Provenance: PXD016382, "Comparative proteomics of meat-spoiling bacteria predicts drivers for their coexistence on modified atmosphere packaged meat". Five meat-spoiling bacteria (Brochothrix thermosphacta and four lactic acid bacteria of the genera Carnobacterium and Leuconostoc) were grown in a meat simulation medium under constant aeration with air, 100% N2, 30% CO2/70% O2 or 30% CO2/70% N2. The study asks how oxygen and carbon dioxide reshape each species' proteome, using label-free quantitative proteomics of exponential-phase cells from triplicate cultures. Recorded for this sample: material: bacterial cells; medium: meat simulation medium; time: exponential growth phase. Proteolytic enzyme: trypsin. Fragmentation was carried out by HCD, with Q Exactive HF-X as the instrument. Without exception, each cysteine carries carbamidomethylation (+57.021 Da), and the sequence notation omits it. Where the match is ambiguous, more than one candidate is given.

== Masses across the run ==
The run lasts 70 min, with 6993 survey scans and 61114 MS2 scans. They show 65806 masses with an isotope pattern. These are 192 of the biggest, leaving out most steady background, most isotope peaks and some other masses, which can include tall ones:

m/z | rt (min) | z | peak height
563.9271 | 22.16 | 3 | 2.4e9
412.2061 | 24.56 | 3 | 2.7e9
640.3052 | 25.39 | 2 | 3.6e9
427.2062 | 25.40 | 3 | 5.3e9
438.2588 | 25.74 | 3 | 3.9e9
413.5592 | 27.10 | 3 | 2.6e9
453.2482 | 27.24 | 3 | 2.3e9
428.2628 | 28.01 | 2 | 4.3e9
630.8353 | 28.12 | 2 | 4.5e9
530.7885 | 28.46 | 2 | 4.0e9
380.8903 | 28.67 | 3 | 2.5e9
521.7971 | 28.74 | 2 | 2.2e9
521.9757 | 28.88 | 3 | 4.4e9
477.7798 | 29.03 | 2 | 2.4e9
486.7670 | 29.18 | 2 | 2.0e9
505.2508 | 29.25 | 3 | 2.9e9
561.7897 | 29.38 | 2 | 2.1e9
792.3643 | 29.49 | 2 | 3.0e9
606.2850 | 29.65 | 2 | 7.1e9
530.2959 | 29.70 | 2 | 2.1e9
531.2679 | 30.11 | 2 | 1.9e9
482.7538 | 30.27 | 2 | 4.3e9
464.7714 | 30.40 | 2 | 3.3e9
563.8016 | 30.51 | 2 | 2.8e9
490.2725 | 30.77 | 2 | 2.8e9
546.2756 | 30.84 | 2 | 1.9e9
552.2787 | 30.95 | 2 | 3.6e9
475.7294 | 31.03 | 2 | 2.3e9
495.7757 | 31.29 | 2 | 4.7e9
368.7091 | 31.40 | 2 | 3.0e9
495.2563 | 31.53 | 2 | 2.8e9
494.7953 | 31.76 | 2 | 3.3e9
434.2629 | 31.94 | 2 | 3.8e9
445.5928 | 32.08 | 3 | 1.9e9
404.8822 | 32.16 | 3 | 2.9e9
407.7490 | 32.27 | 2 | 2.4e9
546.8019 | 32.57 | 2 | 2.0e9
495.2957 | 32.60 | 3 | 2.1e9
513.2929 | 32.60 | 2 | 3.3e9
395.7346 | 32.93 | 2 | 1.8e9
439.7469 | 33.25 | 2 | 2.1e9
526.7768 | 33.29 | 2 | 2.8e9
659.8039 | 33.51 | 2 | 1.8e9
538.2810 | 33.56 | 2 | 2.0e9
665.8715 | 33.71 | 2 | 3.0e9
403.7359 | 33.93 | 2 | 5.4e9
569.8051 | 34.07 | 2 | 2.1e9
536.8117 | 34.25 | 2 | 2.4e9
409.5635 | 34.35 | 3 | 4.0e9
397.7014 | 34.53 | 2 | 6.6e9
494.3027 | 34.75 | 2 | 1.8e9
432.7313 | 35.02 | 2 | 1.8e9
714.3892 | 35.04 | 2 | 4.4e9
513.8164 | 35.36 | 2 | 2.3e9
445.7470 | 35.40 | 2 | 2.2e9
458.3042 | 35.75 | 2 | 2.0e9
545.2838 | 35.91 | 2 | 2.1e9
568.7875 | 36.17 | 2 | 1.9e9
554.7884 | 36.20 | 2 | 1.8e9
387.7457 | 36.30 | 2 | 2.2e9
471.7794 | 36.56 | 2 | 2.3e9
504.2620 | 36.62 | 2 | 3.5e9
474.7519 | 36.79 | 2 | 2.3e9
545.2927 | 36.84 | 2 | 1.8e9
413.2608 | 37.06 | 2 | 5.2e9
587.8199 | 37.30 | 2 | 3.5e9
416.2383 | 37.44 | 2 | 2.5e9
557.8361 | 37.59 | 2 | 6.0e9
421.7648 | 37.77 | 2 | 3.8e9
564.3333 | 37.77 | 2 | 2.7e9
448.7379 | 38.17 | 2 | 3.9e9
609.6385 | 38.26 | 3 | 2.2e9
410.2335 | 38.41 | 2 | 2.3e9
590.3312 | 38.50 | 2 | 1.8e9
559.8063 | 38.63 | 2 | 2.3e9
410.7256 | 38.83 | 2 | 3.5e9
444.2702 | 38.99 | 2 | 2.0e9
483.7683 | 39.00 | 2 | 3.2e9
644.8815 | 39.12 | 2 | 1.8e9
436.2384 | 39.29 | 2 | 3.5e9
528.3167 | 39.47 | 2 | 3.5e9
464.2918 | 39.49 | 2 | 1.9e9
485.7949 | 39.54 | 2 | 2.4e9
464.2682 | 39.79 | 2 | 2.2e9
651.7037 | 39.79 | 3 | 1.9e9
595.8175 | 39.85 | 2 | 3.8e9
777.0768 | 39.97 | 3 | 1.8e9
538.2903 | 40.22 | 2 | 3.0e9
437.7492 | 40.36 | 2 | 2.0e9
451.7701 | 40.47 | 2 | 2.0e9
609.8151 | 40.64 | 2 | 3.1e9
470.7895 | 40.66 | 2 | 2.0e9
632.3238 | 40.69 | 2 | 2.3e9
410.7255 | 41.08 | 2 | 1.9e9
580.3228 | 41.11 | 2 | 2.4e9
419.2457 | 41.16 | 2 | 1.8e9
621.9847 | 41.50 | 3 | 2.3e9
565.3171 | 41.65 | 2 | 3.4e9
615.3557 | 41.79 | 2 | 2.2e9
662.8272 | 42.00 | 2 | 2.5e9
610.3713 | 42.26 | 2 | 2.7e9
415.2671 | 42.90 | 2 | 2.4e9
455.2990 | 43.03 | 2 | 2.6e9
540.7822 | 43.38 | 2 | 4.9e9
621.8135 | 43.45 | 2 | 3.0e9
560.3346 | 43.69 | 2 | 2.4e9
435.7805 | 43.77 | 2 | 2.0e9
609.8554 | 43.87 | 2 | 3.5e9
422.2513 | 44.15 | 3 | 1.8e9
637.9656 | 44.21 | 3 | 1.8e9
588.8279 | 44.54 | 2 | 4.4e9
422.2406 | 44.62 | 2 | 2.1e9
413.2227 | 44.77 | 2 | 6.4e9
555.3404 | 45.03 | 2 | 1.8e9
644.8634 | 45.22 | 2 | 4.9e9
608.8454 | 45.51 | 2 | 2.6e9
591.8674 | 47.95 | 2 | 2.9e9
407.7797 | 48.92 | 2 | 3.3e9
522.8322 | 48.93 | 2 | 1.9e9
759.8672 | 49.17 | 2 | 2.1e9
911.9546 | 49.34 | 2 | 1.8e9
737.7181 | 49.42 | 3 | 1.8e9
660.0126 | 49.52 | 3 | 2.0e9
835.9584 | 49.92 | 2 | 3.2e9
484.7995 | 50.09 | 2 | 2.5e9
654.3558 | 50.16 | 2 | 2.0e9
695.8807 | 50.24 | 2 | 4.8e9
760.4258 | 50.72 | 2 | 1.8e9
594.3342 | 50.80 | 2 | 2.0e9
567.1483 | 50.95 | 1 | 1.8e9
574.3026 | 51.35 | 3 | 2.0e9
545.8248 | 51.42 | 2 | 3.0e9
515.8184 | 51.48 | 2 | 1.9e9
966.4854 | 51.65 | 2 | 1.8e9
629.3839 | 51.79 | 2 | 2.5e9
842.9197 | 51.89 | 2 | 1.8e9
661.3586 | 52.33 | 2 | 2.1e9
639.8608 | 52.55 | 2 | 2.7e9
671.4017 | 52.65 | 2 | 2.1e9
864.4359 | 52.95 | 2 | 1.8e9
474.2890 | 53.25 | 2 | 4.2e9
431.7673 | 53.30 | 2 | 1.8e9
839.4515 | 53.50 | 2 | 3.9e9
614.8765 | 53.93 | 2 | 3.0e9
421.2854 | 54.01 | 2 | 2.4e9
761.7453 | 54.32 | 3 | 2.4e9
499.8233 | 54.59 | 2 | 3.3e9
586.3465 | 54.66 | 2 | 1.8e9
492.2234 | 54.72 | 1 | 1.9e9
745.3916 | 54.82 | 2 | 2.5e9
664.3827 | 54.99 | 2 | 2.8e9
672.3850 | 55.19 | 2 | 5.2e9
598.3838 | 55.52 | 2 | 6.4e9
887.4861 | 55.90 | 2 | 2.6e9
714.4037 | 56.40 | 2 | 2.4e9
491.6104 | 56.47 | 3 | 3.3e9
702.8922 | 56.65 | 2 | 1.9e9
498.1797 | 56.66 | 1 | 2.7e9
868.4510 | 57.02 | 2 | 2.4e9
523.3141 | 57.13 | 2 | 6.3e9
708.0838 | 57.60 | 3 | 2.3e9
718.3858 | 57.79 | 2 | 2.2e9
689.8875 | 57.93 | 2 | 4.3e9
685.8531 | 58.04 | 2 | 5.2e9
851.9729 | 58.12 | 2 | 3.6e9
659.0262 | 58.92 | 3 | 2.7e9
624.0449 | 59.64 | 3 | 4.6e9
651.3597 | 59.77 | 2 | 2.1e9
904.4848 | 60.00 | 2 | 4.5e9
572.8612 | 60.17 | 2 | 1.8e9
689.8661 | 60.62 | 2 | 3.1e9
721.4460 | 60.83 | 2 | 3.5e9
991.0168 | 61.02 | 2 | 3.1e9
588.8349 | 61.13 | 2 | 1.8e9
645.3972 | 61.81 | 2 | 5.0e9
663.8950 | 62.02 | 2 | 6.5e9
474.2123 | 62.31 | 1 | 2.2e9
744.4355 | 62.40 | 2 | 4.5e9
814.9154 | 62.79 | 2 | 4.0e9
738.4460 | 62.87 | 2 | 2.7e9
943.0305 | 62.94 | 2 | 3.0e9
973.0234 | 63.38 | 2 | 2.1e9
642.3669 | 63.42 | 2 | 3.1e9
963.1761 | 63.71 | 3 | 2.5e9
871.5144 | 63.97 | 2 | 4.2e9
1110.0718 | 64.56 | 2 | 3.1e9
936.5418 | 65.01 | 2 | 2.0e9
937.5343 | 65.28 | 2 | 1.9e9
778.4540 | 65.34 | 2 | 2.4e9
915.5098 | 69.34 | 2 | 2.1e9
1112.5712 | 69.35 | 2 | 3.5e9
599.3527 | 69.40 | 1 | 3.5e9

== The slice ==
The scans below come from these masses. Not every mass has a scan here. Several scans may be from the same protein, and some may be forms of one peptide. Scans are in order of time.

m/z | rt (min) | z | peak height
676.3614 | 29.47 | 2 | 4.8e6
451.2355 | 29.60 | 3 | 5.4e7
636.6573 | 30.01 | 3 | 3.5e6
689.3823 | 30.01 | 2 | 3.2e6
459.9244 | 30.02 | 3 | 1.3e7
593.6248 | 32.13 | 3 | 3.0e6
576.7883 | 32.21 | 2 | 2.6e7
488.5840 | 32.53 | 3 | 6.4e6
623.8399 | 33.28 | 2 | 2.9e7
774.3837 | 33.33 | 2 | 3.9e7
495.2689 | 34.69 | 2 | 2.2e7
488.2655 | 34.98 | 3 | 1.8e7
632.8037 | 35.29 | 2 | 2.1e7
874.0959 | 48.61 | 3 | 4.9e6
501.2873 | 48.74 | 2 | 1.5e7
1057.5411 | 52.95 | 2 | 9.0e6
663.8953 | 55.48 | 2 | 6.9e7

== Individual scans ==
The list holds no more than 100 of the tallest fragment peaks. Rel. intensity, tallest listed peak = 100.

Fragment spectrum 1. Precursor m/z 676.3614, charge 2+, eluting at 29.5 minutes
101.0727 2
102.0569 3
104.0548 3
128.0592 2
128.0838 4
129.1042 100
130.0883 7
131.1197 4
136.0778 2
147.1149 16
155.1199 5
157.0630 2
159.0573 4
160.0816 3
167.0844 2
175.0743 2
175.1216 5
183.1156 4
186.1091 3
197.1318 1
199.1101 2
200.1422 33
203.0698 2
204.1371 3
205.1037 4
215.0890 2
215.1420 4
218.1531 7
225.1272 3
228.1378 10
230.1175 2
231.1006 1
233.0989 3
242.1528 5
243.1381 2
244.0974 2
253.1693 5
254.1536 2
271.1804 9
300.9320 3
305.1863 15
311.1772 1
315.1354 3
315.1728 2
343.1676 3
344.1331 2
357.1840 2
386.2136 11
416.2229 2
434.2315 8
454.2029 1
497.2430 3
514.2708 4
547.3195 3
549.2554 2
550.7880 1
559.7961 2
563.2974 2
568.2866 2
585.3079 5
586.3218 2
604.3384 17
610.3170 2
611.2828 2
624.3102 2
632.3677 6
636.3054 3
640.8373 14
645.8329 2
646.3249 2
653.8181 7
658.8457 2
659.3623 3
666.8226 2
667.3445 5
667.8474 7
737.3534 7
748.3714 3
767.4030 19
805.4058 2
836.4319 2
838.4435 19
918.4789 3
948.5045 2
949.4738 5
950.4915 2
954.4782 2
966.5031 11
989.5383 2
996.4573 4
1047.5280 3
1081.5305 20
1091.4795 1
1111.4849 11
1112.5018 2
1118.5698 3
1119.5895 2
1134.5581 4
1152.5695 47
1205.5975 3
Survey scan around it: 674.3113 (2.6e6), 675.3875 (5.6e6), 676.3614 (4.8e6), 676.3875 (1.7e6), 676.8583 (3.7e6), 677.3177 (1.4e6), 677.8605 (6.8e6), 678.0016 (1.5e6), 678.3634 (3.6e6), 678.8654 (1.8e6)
Matches: {"AKADQAYGLESAK": "probable, 90%"}
Protein: Flotillin (CKN69_01455, A0A2R7ZYP2)
Fragment annotation:
- 101.07: Imm-Q
- 102.06: Imm-E
- 129.10: y1-H2O+
- 130.09: y1-NH3+
- 136.08: Imm-Y
- 147.11: y1+
- 183.12: b2-NH3+
- 200.14: b2+
- 215.14: int(LE-CO)
- 218.15: y2+
- 225.13: int(LE-H2O)
- 243.14: int(LE)
- 244.10: int(DQ)
- 253.17: b3-H2O+
- 254.15: b3-NH3+
- 271.18: b3+
- 305.19: y3+
- 315.14: int(ADQ)
- 315.17: int(KAD)
- 416.22: y4-H2O+
- 434.23: y4+
- 497.24: b5-NH3+
- 514.27: b5+
- 547.32: y5+
- 568.29: b6-NH3+
- 585.31: b6+
- 604.34: y6+
- 640.84: y12++
- 667.34: p-H2O++
- 667.85: p-NH3++
- 748.37: b7+
- 767.40: y7+
- 838.44: y8+
- 918.48: b9+
- 949.47: y9-NH3+
- 966.50: y9+
- 1047.53: b10+
- 1081.53: y10+
- 1134.56: b11+
- 1152.57: y11+
- 1205.60: b12+

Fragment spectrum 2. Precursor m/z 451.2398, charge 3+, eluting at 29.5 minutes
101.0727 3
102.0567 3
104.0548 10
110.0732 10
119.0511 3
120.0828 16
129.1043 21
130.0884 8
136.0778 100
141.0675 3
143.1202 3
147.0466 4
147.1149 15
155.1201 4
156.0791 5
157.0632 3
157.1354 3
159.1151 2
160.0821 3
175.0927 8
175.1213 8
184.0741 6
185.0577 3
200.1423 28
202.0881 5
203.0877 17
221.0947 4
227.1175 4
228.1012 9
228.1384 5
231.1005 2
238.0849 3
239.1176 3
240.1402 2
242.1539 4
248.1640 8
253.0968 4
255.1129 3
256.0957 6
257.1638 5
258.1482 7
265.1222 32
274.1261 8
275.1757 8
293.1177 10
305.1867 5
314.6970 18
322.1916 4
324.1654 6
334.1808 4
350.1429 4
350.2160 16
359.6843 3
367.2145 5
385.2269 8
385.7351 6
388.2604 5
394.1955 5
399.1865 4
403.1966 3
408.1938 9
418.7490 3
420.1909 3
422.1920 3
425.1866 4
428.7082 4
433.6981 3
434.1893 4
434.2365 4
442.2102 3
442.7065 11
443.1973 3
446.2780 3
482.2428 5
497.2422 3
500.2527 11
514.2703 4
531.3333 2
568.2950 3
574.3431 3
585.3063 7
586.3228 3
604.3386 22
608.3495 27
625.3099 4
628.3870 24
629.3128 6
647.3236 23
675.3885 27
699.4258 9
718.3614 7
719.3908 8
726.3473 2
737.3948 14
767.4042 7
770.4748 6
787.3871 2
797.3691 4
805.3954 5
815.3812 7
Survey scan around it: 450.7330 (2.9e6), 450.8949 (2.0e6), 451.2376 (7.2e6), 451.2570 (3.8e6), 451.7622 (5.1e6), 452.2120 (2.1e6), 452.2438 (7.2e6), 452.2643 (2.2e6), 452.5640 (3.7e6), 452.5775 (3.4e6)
The same neutral mass as scan 1, at another charge and at about the same time. Recurring here: that scan's b2+, b5+, b6+, y1+, y3+, y6+ and y7+.
Matches: {"AKADQAYGLESAK": "secure, 99%"}
Protein: Flotillin (CKN69_01455, A0A2R7ZYP2)
Fragment annotation:
- 101.07: Imm-Q
- 102.06: Imm-E
- 129.10: y1-H2O+
- 130.09: y1-NH3+
- 136.08: Imm-Y
- 147.11: y1+
- 200.14: b2+
- 305.19: y3+
- 334.18: int(YGL)
- 394.20: b8-H2O++
- 420.19: int(QAYG)
- 497.24: b5-NH3+
- 514.27: b5+
- 585.31: b6+
- 586.32: y6-H2O+
- 604.34: y6+
- 767.40: y7+
- 787.39: b8-H2O+
- 805.40: b8+

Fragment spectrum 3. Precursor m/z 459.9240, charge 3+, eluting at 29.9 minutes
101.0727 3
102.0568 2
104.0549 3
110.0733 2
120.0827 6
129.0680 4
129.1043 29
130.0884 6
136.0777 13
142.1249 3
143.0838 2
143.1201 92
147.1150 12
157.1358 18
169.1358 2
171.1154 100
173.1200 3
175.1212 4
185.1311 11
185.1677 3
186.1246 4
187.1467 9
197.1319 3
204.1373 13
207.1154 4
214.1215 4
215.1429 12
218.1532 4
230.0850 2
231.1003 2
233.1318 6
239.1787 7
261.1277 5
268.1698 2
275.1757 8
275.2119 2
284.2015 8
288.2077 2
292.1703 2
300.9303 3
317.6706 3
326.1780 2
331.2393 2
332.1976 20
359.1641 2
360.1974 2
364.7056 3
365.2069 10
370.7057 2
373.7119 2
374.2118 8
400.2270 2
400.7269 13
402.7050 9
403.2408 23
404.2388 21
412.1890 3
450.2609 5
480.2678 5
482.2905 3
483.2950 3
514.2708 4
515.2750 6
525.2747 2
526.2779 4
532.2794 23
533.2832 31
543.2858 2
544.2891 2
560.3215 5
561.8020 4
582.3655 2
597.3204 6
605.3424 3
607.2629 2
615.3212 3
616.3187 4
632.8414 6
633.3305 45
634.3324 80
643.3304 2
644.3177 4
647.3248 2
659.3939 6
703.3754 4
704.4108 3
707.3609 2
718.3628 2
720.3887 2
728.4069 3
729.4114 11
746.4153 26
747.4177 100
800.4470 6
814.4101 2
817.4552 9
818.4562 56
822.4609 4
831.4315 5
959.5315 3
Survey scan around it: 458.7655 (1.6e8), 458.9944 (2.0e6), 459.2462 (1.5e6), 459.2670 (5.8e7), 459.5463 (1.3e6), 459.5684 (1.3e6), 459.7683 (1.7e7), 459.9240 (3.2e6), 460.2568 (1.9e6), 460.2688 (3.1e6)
Matches: {"LAAYKQEQDIAK": "probable, 90%"}
Protein: Flotillin (CKN69_01455, A0A2R7ZYP2)
Fragment annotation:
- 101.07: Imm-Q
- 102.06: Imm-E
- 129.10: y1-H2O+
- 130.09: y1-NH3+
- 136.08: Imm-Y
- 147.12: y1+
- 157.14: a2+
- 185.13: b2+
- 218.15: y2+
- 331.24: y3+
- 480.27: y8++
- 561.80: y9++
- 597.32: y10++
- 632.84: y11++
- 703.38: y6+
- 814.41: y7-NH3+
- 831.43: y7+
- 959.53: y8+

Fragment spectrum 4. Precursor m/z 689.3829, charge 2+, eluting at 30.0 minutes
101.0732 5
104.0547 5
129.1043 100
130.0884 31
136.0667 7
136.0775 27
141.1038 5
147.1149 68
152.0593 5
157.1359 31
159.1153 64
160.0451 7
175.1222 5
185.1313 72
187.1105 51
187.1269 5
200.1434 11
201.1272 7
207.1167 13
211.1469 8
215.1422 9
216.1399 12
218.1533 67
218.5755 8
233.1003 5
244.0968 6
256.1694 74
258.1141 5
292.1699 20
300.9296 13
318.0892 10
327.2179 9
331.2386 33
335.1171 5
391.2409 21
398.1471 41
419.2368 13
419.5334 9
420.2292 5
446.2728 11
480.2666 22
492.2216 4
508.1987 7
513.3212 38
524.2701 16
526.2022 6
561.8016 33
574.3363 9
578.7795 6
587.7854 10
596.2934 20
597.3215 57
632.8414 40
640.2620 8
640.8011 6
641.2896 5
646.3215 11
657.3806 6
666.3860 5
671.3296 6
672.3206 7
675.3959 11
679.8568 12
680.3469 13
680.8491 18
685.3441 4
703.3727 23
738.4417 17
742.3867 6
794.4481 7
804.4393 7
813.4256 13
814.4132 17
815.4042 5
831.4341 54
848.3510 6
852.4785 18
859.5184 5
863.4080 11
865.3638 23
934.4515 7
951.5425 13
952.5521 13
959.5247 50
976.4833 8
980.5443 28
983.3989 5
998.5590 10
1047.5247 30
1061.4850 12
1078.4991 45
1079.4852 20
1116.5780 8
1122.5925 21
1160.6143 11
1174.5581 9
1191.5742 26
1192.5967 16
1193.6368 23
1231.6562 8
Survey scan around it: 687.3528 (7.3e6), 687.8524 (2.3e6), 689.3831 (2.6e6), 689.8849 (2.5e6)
The same neutral mass as scan 3, at another charge and at about the same time. Shared peaks include scan 3's y3+, y6+, y7+, y8+, y8++, y9++, y10++ and y11++.
Matches: {"LAAYKQEQDIAK": "secure, 99%"}
Protein: Flotillin (CKN69_01455, A0A2R7ZYP2)
Fragment annotation:
- 101.07: Imm-Q
- 129.10: y1-H2O+
- 130.09: y1-NH3+
- 136.08: Imm-Y
- 147.11: y1+
- 157.14: a2+
- 185.13: b2+
- 200.14: y2-H2O+
- 201.13: y2-NH3+
- 218.15: y2+
- 244.10: int(QD)
- 256.17: b3+
- 258.11: int(QE)
- 292.17: int(YK)
- 331.24: y3+
- 391.24: a4+
- 419.24: b4+
- 420.23: int(YKQ)
- 446.27: y4+
- 480.27: y8++
- 524.27: b9++
- 561.80: y9++
- 597.32: y10++
- 632.84: y11++
- 657.38: b6-H2O+
- 675.40: b6+
- 703.37: y6+
- 804.44: b7+
- 813.43: y7-H2O+
- 814.41: y7-NH3+
- 831.43: y7+
- 959.52: y8+
- 1047.52: b9+
- 1122.59: y9+
- 1160.61: b10+
- 1193.64: y10+
- 1231.66: b11+

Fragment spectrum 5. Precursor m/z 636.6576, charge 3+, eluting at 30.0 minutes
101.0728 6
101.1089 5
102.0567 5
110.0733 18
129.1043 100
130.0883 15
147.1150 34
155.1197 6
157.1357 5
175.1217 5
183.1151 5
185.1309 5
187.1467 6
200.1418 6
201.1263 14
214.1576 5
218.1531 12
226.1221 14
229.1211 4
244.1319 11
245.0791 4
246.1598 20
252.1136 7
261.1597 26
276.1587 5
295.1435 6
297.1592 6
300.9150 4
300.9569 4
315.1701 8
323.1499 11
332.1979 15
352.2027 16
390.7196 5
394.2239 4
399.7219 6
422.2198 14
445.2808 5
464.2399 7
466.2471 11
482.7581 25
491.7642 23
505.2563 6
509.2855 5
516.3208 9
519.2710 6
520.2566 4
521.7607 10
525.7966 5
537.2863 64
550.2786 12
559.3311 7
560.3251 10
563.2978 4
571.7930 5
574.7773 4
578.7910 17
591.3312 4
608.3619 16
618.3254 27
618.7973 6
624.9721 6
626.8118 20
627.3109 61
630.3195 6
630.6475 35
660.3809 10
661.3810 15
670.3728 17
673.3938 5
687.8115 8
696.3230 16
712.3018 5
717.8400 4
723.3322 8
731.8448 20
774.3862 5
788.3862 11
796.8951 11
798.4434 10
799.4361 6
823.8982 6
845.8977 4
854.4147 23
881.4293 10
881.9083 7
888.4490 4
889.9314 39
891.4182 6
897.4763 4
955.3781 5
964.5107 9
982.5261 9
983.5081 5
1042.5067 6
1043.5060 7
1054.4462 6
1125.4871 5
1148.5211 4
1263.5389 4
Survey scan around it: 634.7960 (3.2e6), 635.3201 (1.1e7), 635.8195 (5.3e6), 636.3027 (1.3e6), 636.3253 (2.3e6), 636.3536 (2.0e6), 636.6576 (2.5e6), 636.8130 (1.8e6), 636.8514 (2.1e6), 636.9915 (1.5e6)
Matches: {"KADADRYAQEQDALANK as its M+1 isotope": "secure, 99%"}
Protein: Flotillin (CKN69_01455, A0A2R7ZYP2)
Fragment annotation:
- 101.07: Imm-Q
- 101.11: a1+
- 102.06: Imm-E
- 129.10: y1-H2O+
- 130.09: y1-NH3+
- 147.12: y1+
- 183.12: b2-NH3+
- 200.14: b2+
- 244.13: y2-NH3+
- 261.16: y2+
- 297.16: b3-H2O+
- 315.17: b3+
- 332.20: y3+
- 445.28: y4+
- 516.32: y5+
- 519.27: int(RYAQ)
- 574.78: b10++
- 630.32: p-H2O+++
- 630.65: p-NH3+++
- 687.81: b12-NH3++
- 696.32: b12++
- 723.33: b13-NH3++
- 731.84: b13++
- 788.39: b14++
- 796.90: y14++
- 823.90: b15++
- 845.90: y15-NH3++
- 854.41: y15++
- 881.43: y16-NH3++
- 888.45: y8+
- 889.93: y16++

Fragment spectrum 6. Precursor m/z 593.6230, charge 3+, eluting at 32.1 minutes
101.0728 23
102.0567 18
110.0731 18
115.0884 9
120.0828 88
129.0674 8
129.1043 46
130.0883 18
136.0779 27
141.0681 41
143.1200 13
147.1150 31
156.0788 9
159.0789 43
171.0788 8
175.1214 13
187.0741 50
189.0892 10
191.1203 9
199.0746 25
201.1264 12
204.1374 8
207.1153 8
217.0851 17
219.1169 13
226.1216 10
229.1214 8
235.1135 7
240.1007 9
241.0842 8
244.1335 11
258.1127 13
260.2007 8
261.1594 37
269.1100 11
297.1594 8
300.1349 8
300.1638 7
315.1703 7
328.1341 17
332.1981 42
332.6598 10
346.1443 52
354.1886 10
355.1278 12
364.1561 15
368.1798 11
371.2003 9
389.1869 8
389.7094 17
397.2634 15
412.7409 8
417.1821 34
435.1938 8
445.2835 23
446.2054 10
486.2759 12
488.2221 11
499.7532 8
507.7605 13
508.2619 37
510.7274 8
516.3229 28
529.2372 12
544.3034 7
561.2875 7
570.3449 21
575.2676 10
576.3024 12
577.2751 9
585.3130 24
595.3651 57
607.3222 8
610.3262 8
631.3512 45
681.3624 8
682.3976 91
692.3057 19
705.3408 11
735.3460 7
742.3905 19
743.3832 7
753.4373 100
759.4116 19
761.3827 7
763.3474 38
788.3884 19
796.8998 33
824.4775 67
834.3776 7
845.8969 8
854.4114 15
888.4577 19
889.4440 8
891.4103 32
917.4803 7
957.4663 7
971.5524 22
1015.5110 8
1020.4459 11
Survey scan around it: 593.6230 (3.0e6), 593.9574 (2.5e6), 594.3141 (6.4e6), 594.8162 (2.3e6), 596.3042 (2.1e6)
Matches: {"ADADRYAQEQDALANK": "secure, 99%"}
Protein: Flotillin (CKN69_01455, A0A2R7ZYP2)
Fragment annotation:
- 101.07: Imm-Q
- 102.06: Imm-E
- 129.10: y1-H2O+
- 130.09: y1-NH3+
- 136.08: Imm-Y
- 147.12: y1+
- 159.08: a2+
- 187.07: b2+
- 240.10: b3-H2O+
- 244.13: y2-NH3+
- 258.11: b3+
- 261.16: y2+
- 315.17: y3-NH3+
- 332.20: y3+
- 355.13: b4-H2O+
- 371.20: y7-H2O++
- 445.28: y4+
- 446.21: b8++
- 499.75: y9-H2O++
- 510.73: b9++
- 516.32: y5+
- 631.35: y6+
- 692.31: b6+
- 742.39: y7-NH3+
- 759.41: y7+
- 761.38: y13++
- 763.35: b7+
- 788.39: y14-NH3++
- 796.90: y14++
- 845.90: y15-NH3++
- 854.41: y15++
- 888.46: y8+
- 891.41: b8+
- 1020.45: b9+
Another precursor seems to contribute: ESFAASPTHLK (2+, m/z 594.31): b2+ 217.09, y2+ 260.20, b3+ 364.16, y3+ 397.26, b4+ 435.19, y5+ 595.37, y6+ 682.40, y7+ 753.44, y8+ 824.48

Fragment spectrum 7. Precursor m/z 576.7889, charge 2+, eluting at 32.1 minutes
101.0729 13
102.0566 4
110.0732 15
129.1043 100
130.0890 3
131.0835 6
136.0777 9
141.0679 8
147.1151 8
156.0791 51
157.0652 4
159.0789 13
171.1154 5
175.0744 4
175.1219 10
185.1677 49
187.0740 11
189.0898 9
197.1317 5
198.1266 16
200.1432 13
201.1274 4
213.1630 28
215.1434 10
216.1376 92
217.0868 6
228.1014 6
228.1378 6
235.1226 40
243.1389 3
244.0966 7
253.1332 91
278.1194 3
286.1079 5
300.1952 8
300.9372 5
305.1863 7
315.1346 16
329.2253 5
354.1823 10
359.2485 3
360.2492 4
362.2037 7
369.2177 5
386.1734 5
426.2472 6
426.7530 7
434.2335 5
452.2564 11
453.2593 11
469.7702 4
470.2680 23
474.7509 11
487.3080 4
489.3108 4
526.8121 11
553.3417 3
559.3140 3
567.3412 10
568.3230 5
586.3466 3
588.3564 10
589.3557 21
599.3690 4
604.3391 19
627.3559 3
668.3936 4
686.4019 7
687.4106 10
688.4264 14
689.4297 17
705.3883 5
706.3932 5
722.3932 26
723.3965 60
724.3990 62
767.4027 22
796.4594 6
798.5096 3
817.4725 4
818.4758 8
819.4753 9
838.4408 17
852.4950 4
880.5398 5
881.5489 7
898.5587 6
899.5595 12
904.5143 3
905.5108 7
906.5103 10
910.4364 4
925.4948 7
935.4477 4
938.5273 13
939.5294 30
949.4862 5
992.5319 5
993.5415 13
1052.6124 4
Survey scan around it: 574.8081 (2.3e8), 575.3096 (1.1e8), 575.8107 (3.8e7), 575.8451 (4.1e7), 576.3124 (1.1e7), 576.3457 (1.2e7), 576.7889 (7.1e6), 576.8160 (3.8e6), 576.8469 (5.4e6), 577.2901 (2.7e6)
Compared with scan 2, the neutral mass is about 199.13 Da lighter. The peaks in common include that scan's y1+, y3+, y6+ and y7+. Moved by the same mass: scan 2's b5+ to 315.13 (b3+ here), b6+ to 386.17 (b4+ here).
Matches: {"ADQAYGLESAK": "probable, 90%"}
Protein: Flotillin (CKN69_01455, A0A2R7ZYP2)
Fragment annotation:
- 101.07: Imm-Q
- 102.06: Imm-E
- 129.10: y1-H2O+
- 130.09: y1-NH3+
- 136.08: Imm-Y
- 147.12: y1+
- 159.08: a2+
- 187.07: b2+
- 200.14: y2-H2O+
- 201.13: y2-NH3+
- 305.19: y3+
- 315.13: b3+
- 386.17: b4+
- 434.23: y4+
- 474.75: y9-H2O++
- 604.34: y6+
- 767.40: y7+
- 838.44: y8+

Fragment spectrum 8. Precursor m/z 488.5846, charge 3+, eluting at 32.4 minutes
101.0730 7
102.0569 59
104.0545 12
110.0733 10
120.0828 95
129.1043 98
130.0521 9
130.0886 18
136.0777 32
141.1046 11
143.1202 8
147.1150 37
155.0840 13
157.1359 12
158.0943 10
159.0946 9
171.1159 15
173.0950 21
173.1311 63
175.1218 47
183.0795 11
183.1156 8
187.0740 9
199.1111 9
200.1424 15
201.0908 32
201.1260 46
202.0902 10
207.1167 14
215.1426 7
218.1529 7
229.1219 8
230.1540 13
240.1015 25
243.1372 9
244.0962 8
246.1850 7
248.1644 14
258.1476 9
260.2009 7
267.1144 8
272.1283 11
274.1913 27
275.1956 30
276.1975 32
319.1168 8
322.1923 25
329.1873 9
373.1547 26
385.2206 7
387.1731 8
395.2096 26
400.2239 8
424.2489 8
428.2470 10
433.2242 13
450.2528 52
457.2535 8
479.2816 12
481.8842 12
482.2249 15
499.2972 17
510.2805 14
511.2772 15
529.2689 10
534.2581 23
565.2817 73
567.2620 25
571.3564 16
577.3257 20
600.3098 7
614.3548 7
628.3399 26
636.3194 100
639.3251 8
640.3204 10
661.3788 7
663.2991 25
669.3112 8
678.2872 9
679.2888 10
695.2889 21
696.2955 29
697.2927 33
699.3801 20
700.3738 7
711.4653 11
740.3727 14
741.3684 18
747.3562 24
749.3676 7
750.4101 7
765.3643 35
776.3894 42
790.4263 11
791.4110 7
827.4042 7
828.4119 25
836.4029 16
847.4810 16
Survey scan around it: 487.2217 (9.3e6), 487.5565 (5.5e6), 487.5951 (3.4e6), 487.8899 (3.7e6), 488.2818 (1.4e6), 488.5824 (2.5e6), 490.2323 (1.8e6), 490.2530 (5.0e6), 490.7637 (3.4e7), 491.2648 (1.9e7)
Matches: {"AKEVAEAEADQFR": "secure, 99%"}
Protein: Flotillin (CKN69_01455, A0A2R7ZYP2)
Fragment annotation:
- 101.07: Imm-Q
- 102.06: Imm-E
- 120.08: Imm-F
- 158.09: y1-NH3+
- 175.12: y1+
- 183.12: b2-NH3+
- 200.14: b2+
- 272.13: int(AEA)
- 322.19: y2+
- 329.19: b3+
- 433.22: y3-NH3+
- 450.25: y3+
- 499.30: b5+
- 565.28: y4+
- 628.34: b6+
- 636.32: y5+
- 699.38: b7+
- 747.36: y6-H2O+
- 765.36: y6+
- 836.40: y7+

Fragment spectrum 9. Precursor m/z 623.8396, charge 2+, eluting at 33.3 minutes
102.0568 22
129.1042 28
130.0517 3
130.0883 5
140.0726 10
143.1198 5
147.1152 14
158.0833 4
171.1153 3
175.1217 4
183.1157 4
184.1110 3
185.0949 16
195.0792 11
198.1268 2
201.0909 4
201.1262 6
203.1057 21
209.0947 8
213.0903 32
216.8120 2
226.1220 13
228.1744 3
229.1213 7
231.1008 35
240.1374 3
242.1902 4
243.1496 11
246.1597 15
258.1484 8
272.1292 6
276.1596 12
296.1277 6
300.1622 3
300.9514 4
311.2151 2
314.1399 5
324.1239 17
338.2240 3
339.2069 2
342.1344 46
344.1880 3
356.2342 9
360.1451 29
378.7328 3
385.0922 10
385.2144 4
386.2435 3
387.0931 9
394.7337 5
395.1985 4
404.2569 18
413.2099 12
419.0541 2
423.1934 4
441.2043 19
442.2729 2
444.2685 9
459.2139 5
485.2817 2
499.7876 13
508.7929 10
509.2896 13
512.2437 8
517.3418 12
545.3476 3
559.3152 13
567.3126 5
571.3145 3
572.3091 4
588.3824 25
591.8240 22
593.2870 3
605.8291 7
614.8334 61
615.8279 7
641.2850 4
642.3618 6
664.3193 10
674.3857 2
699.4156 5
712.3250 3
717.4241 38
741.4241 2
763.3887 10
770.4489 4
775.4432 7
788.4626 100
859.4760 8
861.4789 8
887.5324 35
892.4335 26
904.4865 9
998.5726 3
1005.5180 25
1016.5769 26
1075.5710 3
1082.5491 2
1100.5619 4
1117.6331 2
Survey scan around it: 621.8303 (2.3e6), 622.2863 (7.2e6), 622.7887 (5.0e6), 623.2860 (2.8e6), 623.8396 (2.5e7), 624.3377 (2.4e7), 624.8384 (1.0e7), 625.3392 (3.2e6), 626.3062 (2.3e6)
Matches: {"ETEVAEALKEK": "secure, 99%"}
Protein: Flotillin (CKN69_01455, A0A2R7ZYP2)
Fragment annotation:
- 102.06: a1+
- 129.10: y1-H2O+
- 130.09: y1-NH3+
- 143.12: int(VA-CO)
- 147.12: y1+
- 171.12: int(VA)
- 201.09: int(AE)
- 201.13: int(EV-CO)
- 203.11: a2+
- 213.09: b2-H2O+
- 229.12: int(EV)
- 231.10: b2+
- 242.19: int(LK)
- 258.15: y2-H2O+
- 272.13: int(AEA)
- 276.16: y2+
- 300.16: int(EVA)
- 342.13: b3-H2O+
- 360.15: b3+
- 385.21: int(AEAL)
- 386.24: y3-H2O+
- 394.73: y7++
- 404.26: y3+
- 441.20: b4-H2O+
- 442.27: int(EALK)
- 444.27: y8++
- 459.21: b4+
- 499.79: y9-H2O++
- 508.79: y9++
- 509.29: y9++ 13C
- 512.24: b5-H2O+
- 517.34: y4+
- 559.32: y10++
- 588.38: y5+
- 614.83: p-H2O++
- 641.29: b6-H2O+
- 699.42: y6-H2O+
- 712.33: b7-H2O+
- 717.42: y6+
- 770.45: y7-H2O+
- 788.46: y7+
- 887.53: y8+
- 998.57: y9-H2O+
- 1016.58: y9+
- 1082.55: b10-H2O+
- 1100.56: b10+
- 1117.63: y10+
Another precursor seems to contribute: NKIEVAMTDAR (2+, m/z 624.33): y1+ 175.12, b2+ 243.15, y2+ 246.16, b3+ 356.23, b4+ 485.28, y6+ 664.32, y7+ 763.39, y8+ 892.43, y9+ 1005.52

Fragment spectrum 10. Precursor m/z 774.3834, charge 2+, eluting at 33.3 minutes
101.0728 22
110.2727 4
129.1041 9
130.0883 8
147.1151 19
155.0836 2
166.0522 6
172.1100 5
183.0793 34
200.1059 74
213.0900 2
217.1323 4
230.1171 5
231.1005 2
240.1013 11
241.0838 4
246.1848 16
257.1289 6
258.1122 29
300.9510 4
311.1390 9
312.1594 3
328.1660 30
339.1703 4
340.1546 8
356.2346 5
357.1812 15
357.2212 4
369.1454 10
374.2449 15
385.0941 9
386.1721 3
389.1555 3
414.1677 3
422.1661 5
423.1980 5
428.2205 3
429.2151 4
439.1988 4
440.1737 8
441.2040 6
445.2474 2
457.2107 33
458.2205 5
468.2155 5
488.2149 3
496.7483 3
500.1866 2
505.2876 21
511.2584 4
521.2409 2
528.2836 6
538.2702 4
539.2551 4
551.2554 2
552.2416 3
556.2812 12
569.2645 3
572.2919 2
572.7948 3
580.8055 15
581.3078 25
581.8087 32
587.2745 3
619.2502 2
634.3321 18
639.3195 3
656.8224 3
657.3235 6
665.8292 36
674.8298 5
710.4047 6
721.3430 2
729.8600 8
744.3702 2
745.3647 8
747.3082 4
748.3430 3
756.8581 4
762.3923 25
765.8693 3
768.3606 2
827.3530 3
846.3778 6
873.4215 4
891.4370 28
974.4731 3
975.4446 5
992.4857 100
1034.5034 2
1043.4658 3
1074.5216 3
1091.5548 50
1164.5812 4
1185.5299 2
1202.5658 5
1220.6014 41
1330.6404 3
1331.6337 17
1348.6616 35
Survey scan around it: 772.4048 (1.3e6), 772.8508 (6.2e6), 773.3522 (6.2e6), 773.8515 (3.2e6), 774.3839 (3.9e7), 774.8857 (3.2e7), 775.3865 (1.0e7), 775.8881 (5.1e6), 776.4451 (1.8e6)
Matches: {"AQQEVTEQEMQVK": "secure, 99%"}
Protein: Flotillin (CKN69_01455, A0A2R7ZYP2)
Fragment annotation:
- 101.07: Imm-Q
- 129.10: y1-H2O+
- 130.09: y1-NH3+
- 147.12: y1+
- 172.11: a2+
- 183.08: b2-NH3+
- 200.11: b2+
- 213.09: int(TE-H2O)
- 230.12: int(QE-CO)
- 231.10: int(TE)
- 240.10: int(QE-H2O)
- 246.18: y2+
- 257.13: int(QQ)
- 258.11: int(QE)
- 311.14: b3-NH3+
- 328.17: b3+
- 339.17: int(QEV-H2O)
- 356.23: y3-H2O+
- 357.18: int(QEV)
- 357.22: y3-NH3+
- 374.24: y3+
- 386.17: int(QQE)
- 389.16: int(QEM)
- 429.22: a4+
- 439.20: b4-H2O+
- 457.21: b4+
- 496.75: y8++
- 505.29: y4+
- 528.28: a5+
- 538.27: b5-H2O+
- 539.26: b5-NH3+
- 556.28: b5+
- 634.33: y5+
- 639.32: b6-H2O+
- 657.32: b6+
- 665.83: y11-H2O++
- 674.83: y11++
- 729.86: y12-H2O++
- 745.36: y6-NH3+
- 762.39: y6+
- 765.87: p-NH3++
- 768.36: b7-H2O+
- 873.42: y7-H2O+
- 891.44: y7+
- 974.47: y8-H2O+
- 992.49: y8+
- 1074.52: y9-NH3+
- 1091.55: y9+
- 1220.60: y10+
- 1330.64: y11-H2O+
- 1331.63: y11-NH3+
- 1348.66: y11+

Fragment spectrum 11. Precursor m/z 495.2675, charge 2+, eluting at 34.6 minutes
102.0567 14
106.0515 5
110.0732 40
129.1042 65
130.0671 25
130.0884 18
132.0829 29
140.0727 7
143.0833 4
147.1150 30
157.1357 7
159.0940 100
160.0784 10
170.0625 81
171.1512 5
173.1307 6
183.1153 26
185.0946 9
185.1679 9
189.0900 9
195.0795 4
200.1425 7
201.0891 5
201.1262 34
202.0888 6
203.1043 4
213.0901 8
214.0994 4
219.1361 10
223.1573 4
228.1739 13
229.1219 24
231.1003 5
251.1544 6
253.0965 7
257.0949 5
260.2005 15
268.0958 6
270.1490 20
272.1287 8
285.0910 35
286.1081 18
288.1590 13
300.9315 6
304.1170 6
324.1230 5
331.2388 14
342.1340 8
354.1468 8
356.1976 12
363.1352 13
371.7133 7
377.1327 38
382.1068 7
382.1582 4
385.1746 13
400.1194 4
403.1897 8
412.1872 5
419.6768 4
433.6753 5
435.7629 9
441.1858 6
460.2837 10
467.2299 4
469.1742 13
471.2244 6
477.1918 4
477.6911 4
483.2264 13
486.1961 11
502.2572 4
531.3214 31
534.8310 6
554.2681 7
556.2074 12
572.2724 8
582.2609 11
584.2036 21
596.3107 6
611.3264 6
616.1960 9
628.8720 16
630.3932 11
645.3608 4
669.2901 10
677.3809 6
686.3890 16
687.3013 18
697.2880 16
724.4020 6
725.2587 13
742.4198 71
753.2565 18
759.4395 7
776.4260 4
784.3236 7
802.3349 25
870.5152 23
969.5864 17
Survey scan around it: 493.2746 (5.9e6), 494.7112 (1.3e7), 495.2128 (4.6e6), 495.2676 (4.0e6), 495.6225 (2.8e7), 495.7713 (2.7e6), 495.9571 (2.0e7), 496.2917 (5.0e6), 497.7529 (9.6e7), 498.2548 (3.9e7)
Compared with scan 9, this peptide measures about 257.14 Da lighter. Recurring here: that scan's b2+ and y1+. Shifted by that mass: that scan's y4+ to 260.20 (y2+ here), y5+ to 331.24 (y3+ here), y6+ to 460.28 (y4+ here), y7+ to 531.32 (y5+ here), y8+ to 630.39 (y6+ here).
Matches: {"ETEVAEALK": "probable, 90%"}
Protein: Flotillin (CKN69_01455, A0A2R7ZYP2)
Fragment annotation:
- 102.06: a1+
- 129.10: y1-H2O+
- 130.09: y1-NH3+
- 147.12: y1+
- 203.10: a2+
- 213.09: b2-H2O+
- 231.10: b2+
- 260.20: y2+
- 331.24: y3+
- 342.13: b3-H2O+
- 460.28: y4+
- 531.32: y5+
- 630.39: y6+
- 759.44: y7+
Another precursor seems to contribute: WDDTDHLS (2+, m/z 494.71): y1+ 106.05, y2+ 219.14, y3+ 356.20, y4+ 471.22, y5+ 572.27, y6+ 687.30, y7+ 802.33

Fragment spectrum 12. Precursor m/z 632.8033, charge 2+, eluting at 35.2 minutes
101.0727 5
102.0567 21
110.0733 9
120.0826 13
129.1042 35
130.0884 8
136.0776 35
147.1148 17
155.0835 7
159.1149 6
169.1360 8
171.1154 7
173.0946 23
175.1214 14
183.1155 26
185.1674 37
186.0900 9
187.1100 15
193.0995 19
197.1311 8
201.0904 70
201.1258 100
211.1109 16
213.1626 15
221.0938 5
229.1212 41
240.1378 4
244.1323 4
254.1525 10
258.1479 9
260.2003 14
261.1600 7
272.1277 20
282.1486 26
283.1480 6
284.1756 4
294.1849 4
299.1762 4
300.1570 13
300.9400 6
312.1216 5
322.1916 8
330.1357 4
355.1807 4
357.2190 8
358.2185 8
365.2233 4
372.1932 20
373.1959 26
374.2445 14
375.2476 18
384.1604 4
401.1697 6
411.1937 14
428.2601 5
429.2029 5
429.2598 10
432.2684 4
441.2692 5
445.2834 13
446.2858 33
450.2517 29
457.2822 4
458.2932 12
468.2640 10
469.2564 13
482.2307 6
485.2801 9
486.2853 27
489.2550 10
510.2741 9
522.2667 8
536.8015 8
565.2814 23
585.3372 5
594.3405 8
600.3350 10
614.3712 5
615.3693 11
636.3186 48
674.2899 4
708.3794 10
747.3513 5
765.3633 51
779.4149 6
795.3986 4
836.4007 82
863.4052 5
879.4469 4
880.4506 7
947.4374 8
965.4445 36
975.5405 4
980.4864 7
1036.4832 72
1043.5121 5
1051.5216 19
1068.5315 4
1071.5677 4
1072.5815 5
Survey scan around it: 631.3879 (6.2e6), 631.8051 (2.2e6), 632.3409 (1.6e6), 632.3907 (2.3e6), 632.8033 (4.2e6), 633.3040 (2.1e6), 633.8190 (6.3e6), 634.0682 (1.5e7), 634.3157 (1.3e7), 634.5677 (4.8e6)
Relative to scan 8, this peptide measures about 199.14 Da lighter. Recurring here: scan 8's y1+, y2+, y3+, y4+, y5+, y6+ and y7+. Moved by the same mass: that scan's b5+ to 300.16 (b3+ here), b6+ to 429.20 (b4+ here).
Matches: {"EVAEAEADQFR": "secure, 99%"}
Protein: Flotillin (CKN69_01455, A0A2R7ZYP2)
Fragment annotation:
- 101.07: Imm-Q
- 102.06: a1+
- 120.08: Imm-F
- 171.12: int(VA)
- 173.09: int(AE-CO)
- 175.12: y1+
- 201.09: int(AE)
- 201.13: a2+
- 211.11: b2-H2O+
- 229.12: b2+
- 272.13: int(AEA)
- 282.15: b3-H2O+
- 300.16: b3+
- 312.12: int(EAE-H2O)
- 322.19: y2+
- 330.14: int(EAE)
- 401.17: int(AEAE)
- 411.19: b4-H2O+
- 429.20: b4+
- 450.25: y3+
- 482.23: b5-H2O+
- 565.28: y4+
- 636.32: y5+
- 747.35: y6-H2O+
- 765.36: y6+
- 836.40: y7+
- 947.44: y8-H2O+
- 965.44: y8+
- 1036.48: y9+
Another precursor seems to contribute: VIAGQYEEINK (2+, m/z 632.34): y1+ 147.11, b2+ 213.16, y2+ 261.16, y3+ 374.24, y6+ 795.40, y8+ 980.49, y9+ 1051.52

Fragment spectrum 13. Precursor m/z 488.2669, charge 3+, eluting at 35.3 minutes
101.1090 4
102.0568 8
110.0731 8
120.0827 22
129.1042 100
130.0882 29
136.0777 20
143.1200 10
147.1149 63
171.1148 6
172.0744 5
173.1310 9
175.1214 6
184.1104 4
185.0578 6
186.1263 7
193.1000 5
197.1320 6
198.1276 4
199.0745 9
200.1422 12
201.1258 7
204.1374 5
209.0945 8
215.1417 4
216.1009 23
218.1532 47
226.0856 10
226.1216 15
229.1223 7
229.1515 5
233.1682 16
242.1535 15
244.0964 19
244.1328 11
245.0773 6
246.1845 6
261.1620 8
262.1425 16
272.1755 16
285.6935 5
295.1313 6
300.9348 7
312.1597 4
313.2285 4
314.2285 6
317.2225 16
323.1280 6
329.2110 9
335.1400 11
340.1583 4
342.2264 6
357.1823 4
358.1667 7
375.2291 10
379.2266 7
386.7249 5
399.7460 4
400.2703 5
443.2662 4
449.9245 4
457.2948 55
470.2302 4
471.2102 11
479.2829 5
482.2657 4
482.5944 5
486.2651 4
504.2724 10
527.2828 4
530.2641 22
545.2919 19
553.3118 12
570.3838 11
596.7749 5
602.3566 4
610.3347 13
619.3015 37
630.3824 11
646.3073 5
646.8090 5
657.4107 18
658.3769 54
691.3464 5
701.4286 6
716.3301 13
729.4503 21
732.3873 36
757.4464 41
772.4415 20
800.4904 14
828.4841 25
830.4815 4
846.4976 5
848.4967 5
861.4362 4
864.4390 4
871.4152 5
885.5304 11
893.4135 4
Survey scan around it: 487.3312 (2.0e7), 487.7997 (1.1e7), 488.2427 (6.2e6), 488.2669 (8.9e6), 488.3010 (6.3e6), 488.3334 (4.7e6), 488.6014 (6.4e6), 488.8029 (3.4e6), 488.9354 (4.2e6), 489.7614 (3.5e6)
Matches: {"DKNGYLDSLGKPR": "secure, 99%"}
Protein: Flotillin (CKN69_01455, A0A2R7ZYP2)
Fragment annotation:
- 101.11: Imm-K
- 136.08: Imm-Y
- 175.12: y1+
- 226.12: b2-H2O+
- 229.15: y4++
- 244.13: b2+
- 272.18: y2+
- 285.69: y5++
- 329.21: y6++
- 335.14: int(NGY)
- 386.72: y7++
- 400.27: y3+
- 443.27: y8++
- 449.92: y12+++
- 457.29: y4+
- 482.27: p-H2O+++
- 482.59: p-NH3+++
- 553.31: y10++
- 570.38: y5+
- 610.33: y11++
- 657.41: y6+
- 691.35: b6+
- 772.44: y7+
- 885.53: y8+
- 893.41: b8+

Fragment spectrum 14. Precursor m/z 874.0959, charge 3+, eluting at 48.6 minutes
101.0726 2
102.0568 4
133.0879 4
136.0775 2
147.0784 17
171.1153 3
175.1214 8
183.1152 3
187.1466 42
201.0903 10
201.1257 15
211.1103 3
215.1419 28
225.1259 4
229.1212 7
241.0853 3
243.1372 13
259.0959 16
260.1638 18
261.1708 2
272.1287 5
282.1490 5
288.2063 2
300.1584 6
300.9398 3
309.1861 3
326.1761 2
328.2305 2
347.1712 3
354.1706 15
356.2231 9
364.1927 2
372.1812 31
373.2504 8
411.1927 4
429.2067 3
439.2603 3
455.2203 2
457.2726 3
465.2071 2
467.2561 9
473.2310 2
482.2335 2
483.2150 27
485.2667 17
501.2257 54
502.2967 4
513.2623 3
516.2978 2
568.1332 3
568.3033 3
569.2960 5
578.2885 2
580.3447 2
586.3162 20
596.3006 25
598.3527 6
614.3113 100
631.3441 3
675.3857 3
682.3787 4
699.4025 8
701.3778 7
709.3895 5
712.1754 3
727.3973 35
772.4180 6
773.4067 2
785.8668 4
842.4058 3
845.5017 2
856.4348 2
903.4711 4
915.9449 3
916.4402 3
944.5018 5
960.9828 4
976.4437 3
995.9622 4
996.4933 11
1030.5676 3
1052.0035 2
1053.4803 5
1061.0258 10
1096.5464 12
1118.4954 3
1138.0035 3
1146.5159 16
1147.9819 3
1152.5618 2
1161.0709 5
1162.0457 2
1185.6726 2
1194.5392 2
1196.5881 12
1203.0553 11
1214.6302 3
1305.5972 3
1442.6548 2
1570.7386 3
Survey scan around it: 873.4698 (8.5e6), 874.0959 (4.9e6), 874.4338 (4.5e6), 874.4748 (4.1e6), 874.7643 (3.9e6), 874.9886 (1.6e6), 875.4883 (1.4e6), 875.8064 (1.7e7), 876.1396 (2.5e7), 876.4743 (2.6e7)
Compared with scan 12, the neutral mass is about 1355.67 Da heavier. The peaks in common include that scan's b2+, b3+, b4+ and y1+.
Matches: {"EVAEAEADQFRVEAMATANANQVR": "secure, 99%"}
Protein: Flotillin (CKN69_01455, A0A2R7ZYP2)
Fragment annotation:
- 101.07: Imm-Q
- 102.06: a1+
- 175.12: y1+
- 201.13: a2+
- 211.11: b2-H2O+
- 229.12: b2+
- 282.15: b3-H2O+
- 300.16: b3+
- 411.19: b4-H2O+
- 429.21: b4+
- 482.23: b5-H2O+
- 516.30: y4+
- 701.38: y6+
- 772.42: y7+
- 856.43: y8-NH3+
- 903.47: y16++
- 944.50: y9+
- 960.98: y17++
- 996.49: y18++
- 1061.03: y19++
- 1096.55: y20++
- 1152.56: y21-NH3++
- 1161.07: y21++
- 1196.59: y22++

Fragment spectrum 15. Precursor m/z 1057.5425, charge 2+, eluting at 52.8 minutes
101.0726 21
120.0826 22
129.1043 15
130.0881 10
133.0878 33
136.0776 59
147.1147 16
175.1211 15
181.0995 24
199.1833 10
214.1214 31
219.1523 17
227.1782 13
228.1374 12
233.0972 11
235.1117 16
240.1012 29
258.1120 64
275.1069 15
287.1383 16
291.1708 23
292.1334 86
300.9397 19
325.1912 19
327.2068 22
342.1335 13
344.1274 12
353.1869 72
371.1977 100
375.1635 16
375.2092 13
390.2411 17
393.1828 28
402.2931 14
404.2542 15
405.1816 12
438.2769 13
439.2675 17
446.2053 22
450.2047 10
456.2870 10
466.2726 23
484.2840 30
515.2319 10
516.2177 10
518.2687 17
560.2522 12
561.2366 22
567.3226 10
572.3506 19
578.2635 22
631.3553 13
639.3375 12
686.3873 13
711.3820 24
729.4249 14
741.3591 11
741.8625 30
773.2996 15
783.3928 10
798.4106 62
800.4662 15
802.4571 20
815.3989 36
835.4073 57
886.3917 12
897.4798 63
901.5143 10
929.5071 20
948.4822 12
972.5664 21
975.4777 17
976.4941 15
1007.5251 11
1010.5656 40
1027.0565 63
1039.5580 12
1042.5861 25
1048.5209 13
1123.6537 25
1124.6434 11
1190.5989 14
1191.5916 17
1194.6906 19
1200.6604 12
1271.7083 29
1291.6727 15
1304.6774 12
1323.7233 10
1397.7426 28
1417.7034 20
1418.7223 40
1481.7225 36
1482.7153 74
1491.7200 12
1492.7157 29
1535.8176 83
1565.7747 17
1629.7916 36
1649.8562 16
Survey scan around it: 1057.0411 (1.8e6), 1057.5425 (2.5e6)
Matches: {"YQTANPDEALIVSGSYLGSK as its M+1 isotope": "secure, 99%"}
Protein: Flotillin (CKN69_01455, A0A2R7ZYP2)
Fragment annotation:
- 101.07: Imm-Q
- 129.10: y1-H2O+
- 130.09: y1-NH3+
- 136.08: Imm-Y
- 147.11: y1+
- 275.11: b2-NH3+
- 287.14: int(TAN)
- 291.17: y3+
- 292.13: b2+
- 342.13: int(PDE)
- 393.18: b3+
- 404.25: y4+
- 446.21: b4-H2O+
- 560.25: b5-H2O+
- 561.24: b5-NH3+
- 567.32: y5+
- 578.26: b5+
- 711.38: y7+
- 798.41: y8+
- 897.48: y9+
- 1010.57: y10+
- 1048.52: p-NH3++
- 1123.65: y11+
- 1194.69: y12+
- 1323.72: y13+
- 1535.82: y15+
- 1649.86: y16+

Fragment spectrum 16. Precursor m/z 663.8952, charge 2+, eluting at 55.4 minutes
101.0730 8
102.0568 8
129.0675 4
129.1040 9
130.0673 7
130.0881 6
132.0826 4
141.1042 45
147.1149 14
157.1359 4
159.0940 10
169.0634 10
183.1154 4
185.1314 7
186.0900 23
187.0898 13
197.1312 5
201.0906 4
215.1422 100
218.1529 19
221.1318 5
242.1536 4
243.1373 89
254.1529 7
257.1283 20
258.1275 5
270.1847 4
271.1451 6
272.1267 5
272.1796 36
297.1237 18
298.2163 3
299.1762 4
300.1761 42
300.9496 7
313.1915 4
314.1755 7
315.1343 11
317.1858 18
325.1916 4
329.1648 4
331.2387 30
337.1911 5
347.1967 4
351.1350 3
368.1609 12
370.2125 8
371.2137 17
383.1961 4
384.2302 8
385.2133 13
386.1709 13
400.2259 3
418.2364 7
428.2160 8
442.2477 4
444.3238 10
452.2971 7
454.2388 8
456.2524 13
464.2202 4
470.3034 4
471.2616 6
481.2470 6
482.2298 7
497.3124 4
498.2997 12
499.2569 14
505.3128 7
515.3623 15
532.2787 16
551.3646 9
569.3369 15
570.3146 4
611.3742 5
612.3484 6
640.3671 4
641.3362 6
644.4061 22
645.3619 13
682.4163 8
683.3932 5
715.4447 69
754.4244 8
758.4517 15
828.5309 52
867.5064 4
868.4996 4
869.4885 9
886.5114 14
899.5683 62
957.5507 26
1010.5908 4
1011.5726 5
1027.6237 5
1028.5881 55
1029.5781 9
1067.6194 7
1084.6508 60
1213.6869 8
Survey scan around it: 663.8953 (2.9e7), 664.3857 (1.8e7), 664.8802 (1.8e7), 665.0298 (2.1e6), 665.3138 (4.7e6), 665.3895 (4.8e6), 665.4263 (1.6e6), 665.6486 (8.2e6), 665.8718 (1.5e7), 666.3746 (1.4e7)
Matches: {"LEGQALAEAILAK": "secure, 99%"}
Protein: Flotillin (CKN69_01455, A0A2R7ZYP2)
Fragment annotation:
- 101.07: Imm-Q
- 102.06: Imm-E
- 129.10: y1-H2O+
- 130.09: y1-NH3+
- 147.11: y1+
- 157.14: int(AL-CO)
- 185.13: int(AL)
- 186.09: int(GQ)
- 201.09: int(AE)
- 215.14: a2+
- 218.15: y2+
- 243.14: b2+
- 257.13: int(GQA)
- 272.13: int(AEA)
- 297.12: int(EGQ-H2O)
- 298.22: int(AIL)
- 313.19: int(QAL)
- 314.18: int(LAE)
- 315.13: int(EGQ)
- 331.24: y3+
- 370.21: int(GQAL)
- 384.23: int(QALA)
- 385.21: int(ALAE)
- 386.17: int(EGQA)
- 400.23: a4+
- 428.22: b4+
- 444.32: y4+
- 471.26: a5+
- 481.25: b5-H2O+
- 482.23: b5-NH3+
- 499.26: b5+
- 505.31: y10-H2O++
- 515.36: y5+
- 612.35: b6+
- 644.41: y6+
- 715.44: y7+
- 828.53: y8+
- 899.57: y9+
- 1027.62: y10+
- 1067.62: y11-NH3+
- 1084.65: y11+
- 1213.69: y12+
Another precursor seems to contribute: LWAAQLINAAEK (2+, m/z 664.38): b2+ 300.18, y3+ 347.20, b3+ 371.21, y4+ 418.24, b4+ 442.25, y5+ 532.28, b5+ 570.31, y6+ 645.36, b6+ 683.39, y7+ 758.45, y8+ 886.51, y9+ 957.55, y10+ 1028.59

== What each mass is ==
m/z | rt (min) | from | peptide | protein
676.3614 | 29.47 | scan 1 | AKADQAYGLESAK | Flotillin (A0A2R7ZYP2)
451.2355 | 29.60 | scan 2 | AKADQAYGLESAK | Flotillin (A0A2R7ZYP2)
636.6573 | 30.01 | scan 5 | KADADRYAQEQDALANK as its M+1 isotope | Flotillin (A0A2R7ZYP2)
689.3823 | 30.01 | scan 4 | LAAYKQEQDIAK | Flotillin (A0A2R7ZYP2)
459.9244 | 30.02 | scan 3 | LAAYKQEQDIAK | Flotillin (A0A2R7ZYP2)
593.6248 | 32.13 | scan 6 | ADADRYAQEQDALANK | Flotillin (A0A2R7ZYP2)
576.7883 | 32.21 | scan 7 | ADQAYGLESAK | Flotillin (A0A2R7ZYP2)
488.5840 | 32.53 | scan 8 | AKEVAEAEADQFR | Flotillin (A0A2R7ZYP2)
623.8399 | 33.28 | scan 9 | ETEVAEALKEK | Flotillin (A0A2R7ZYP2)
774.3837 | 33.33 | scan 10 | AQQEVTEQEMQVK | Flotillin (A0A2R7ZYP2)
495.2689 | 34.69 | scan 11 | ETEVAEALK | Flotillin (A0A2R7ZYP2)
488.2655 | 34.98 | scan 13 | DKNGYLDSLGKPR | Flotillin (A0A2R7ZYP2)
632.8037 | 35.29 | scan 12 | EVAEAEADQFR | Flotillin (A0A2R7ZYP2)
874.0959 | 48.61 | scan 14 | EVAEAEADQFRVEAMATANANQVR | Flotillin (A0A2R7ZYP2)
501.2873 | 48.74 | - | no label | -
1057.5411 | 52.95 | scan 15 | YQTANPDEALIVSGSYLGSK as its M+1 isotope | Flotillin (A0A2R7ZYP2)
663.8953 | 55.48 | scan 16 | LEGQALAEAILAK | Flotillin (A0A2R7ZYP2)

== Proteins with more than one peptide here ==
- Scans 1, 2, 3, 4, 5, 6, 7, 8, 9, 10, 11, 12, 13, 14, 15 and 16: 14 peptides of Flotillin (CKN69_01455, A0A2R7ZYP2). These scans cover residues 24-43, 188-200, 238-248, 252-289 and 318-373 of its 485 residues.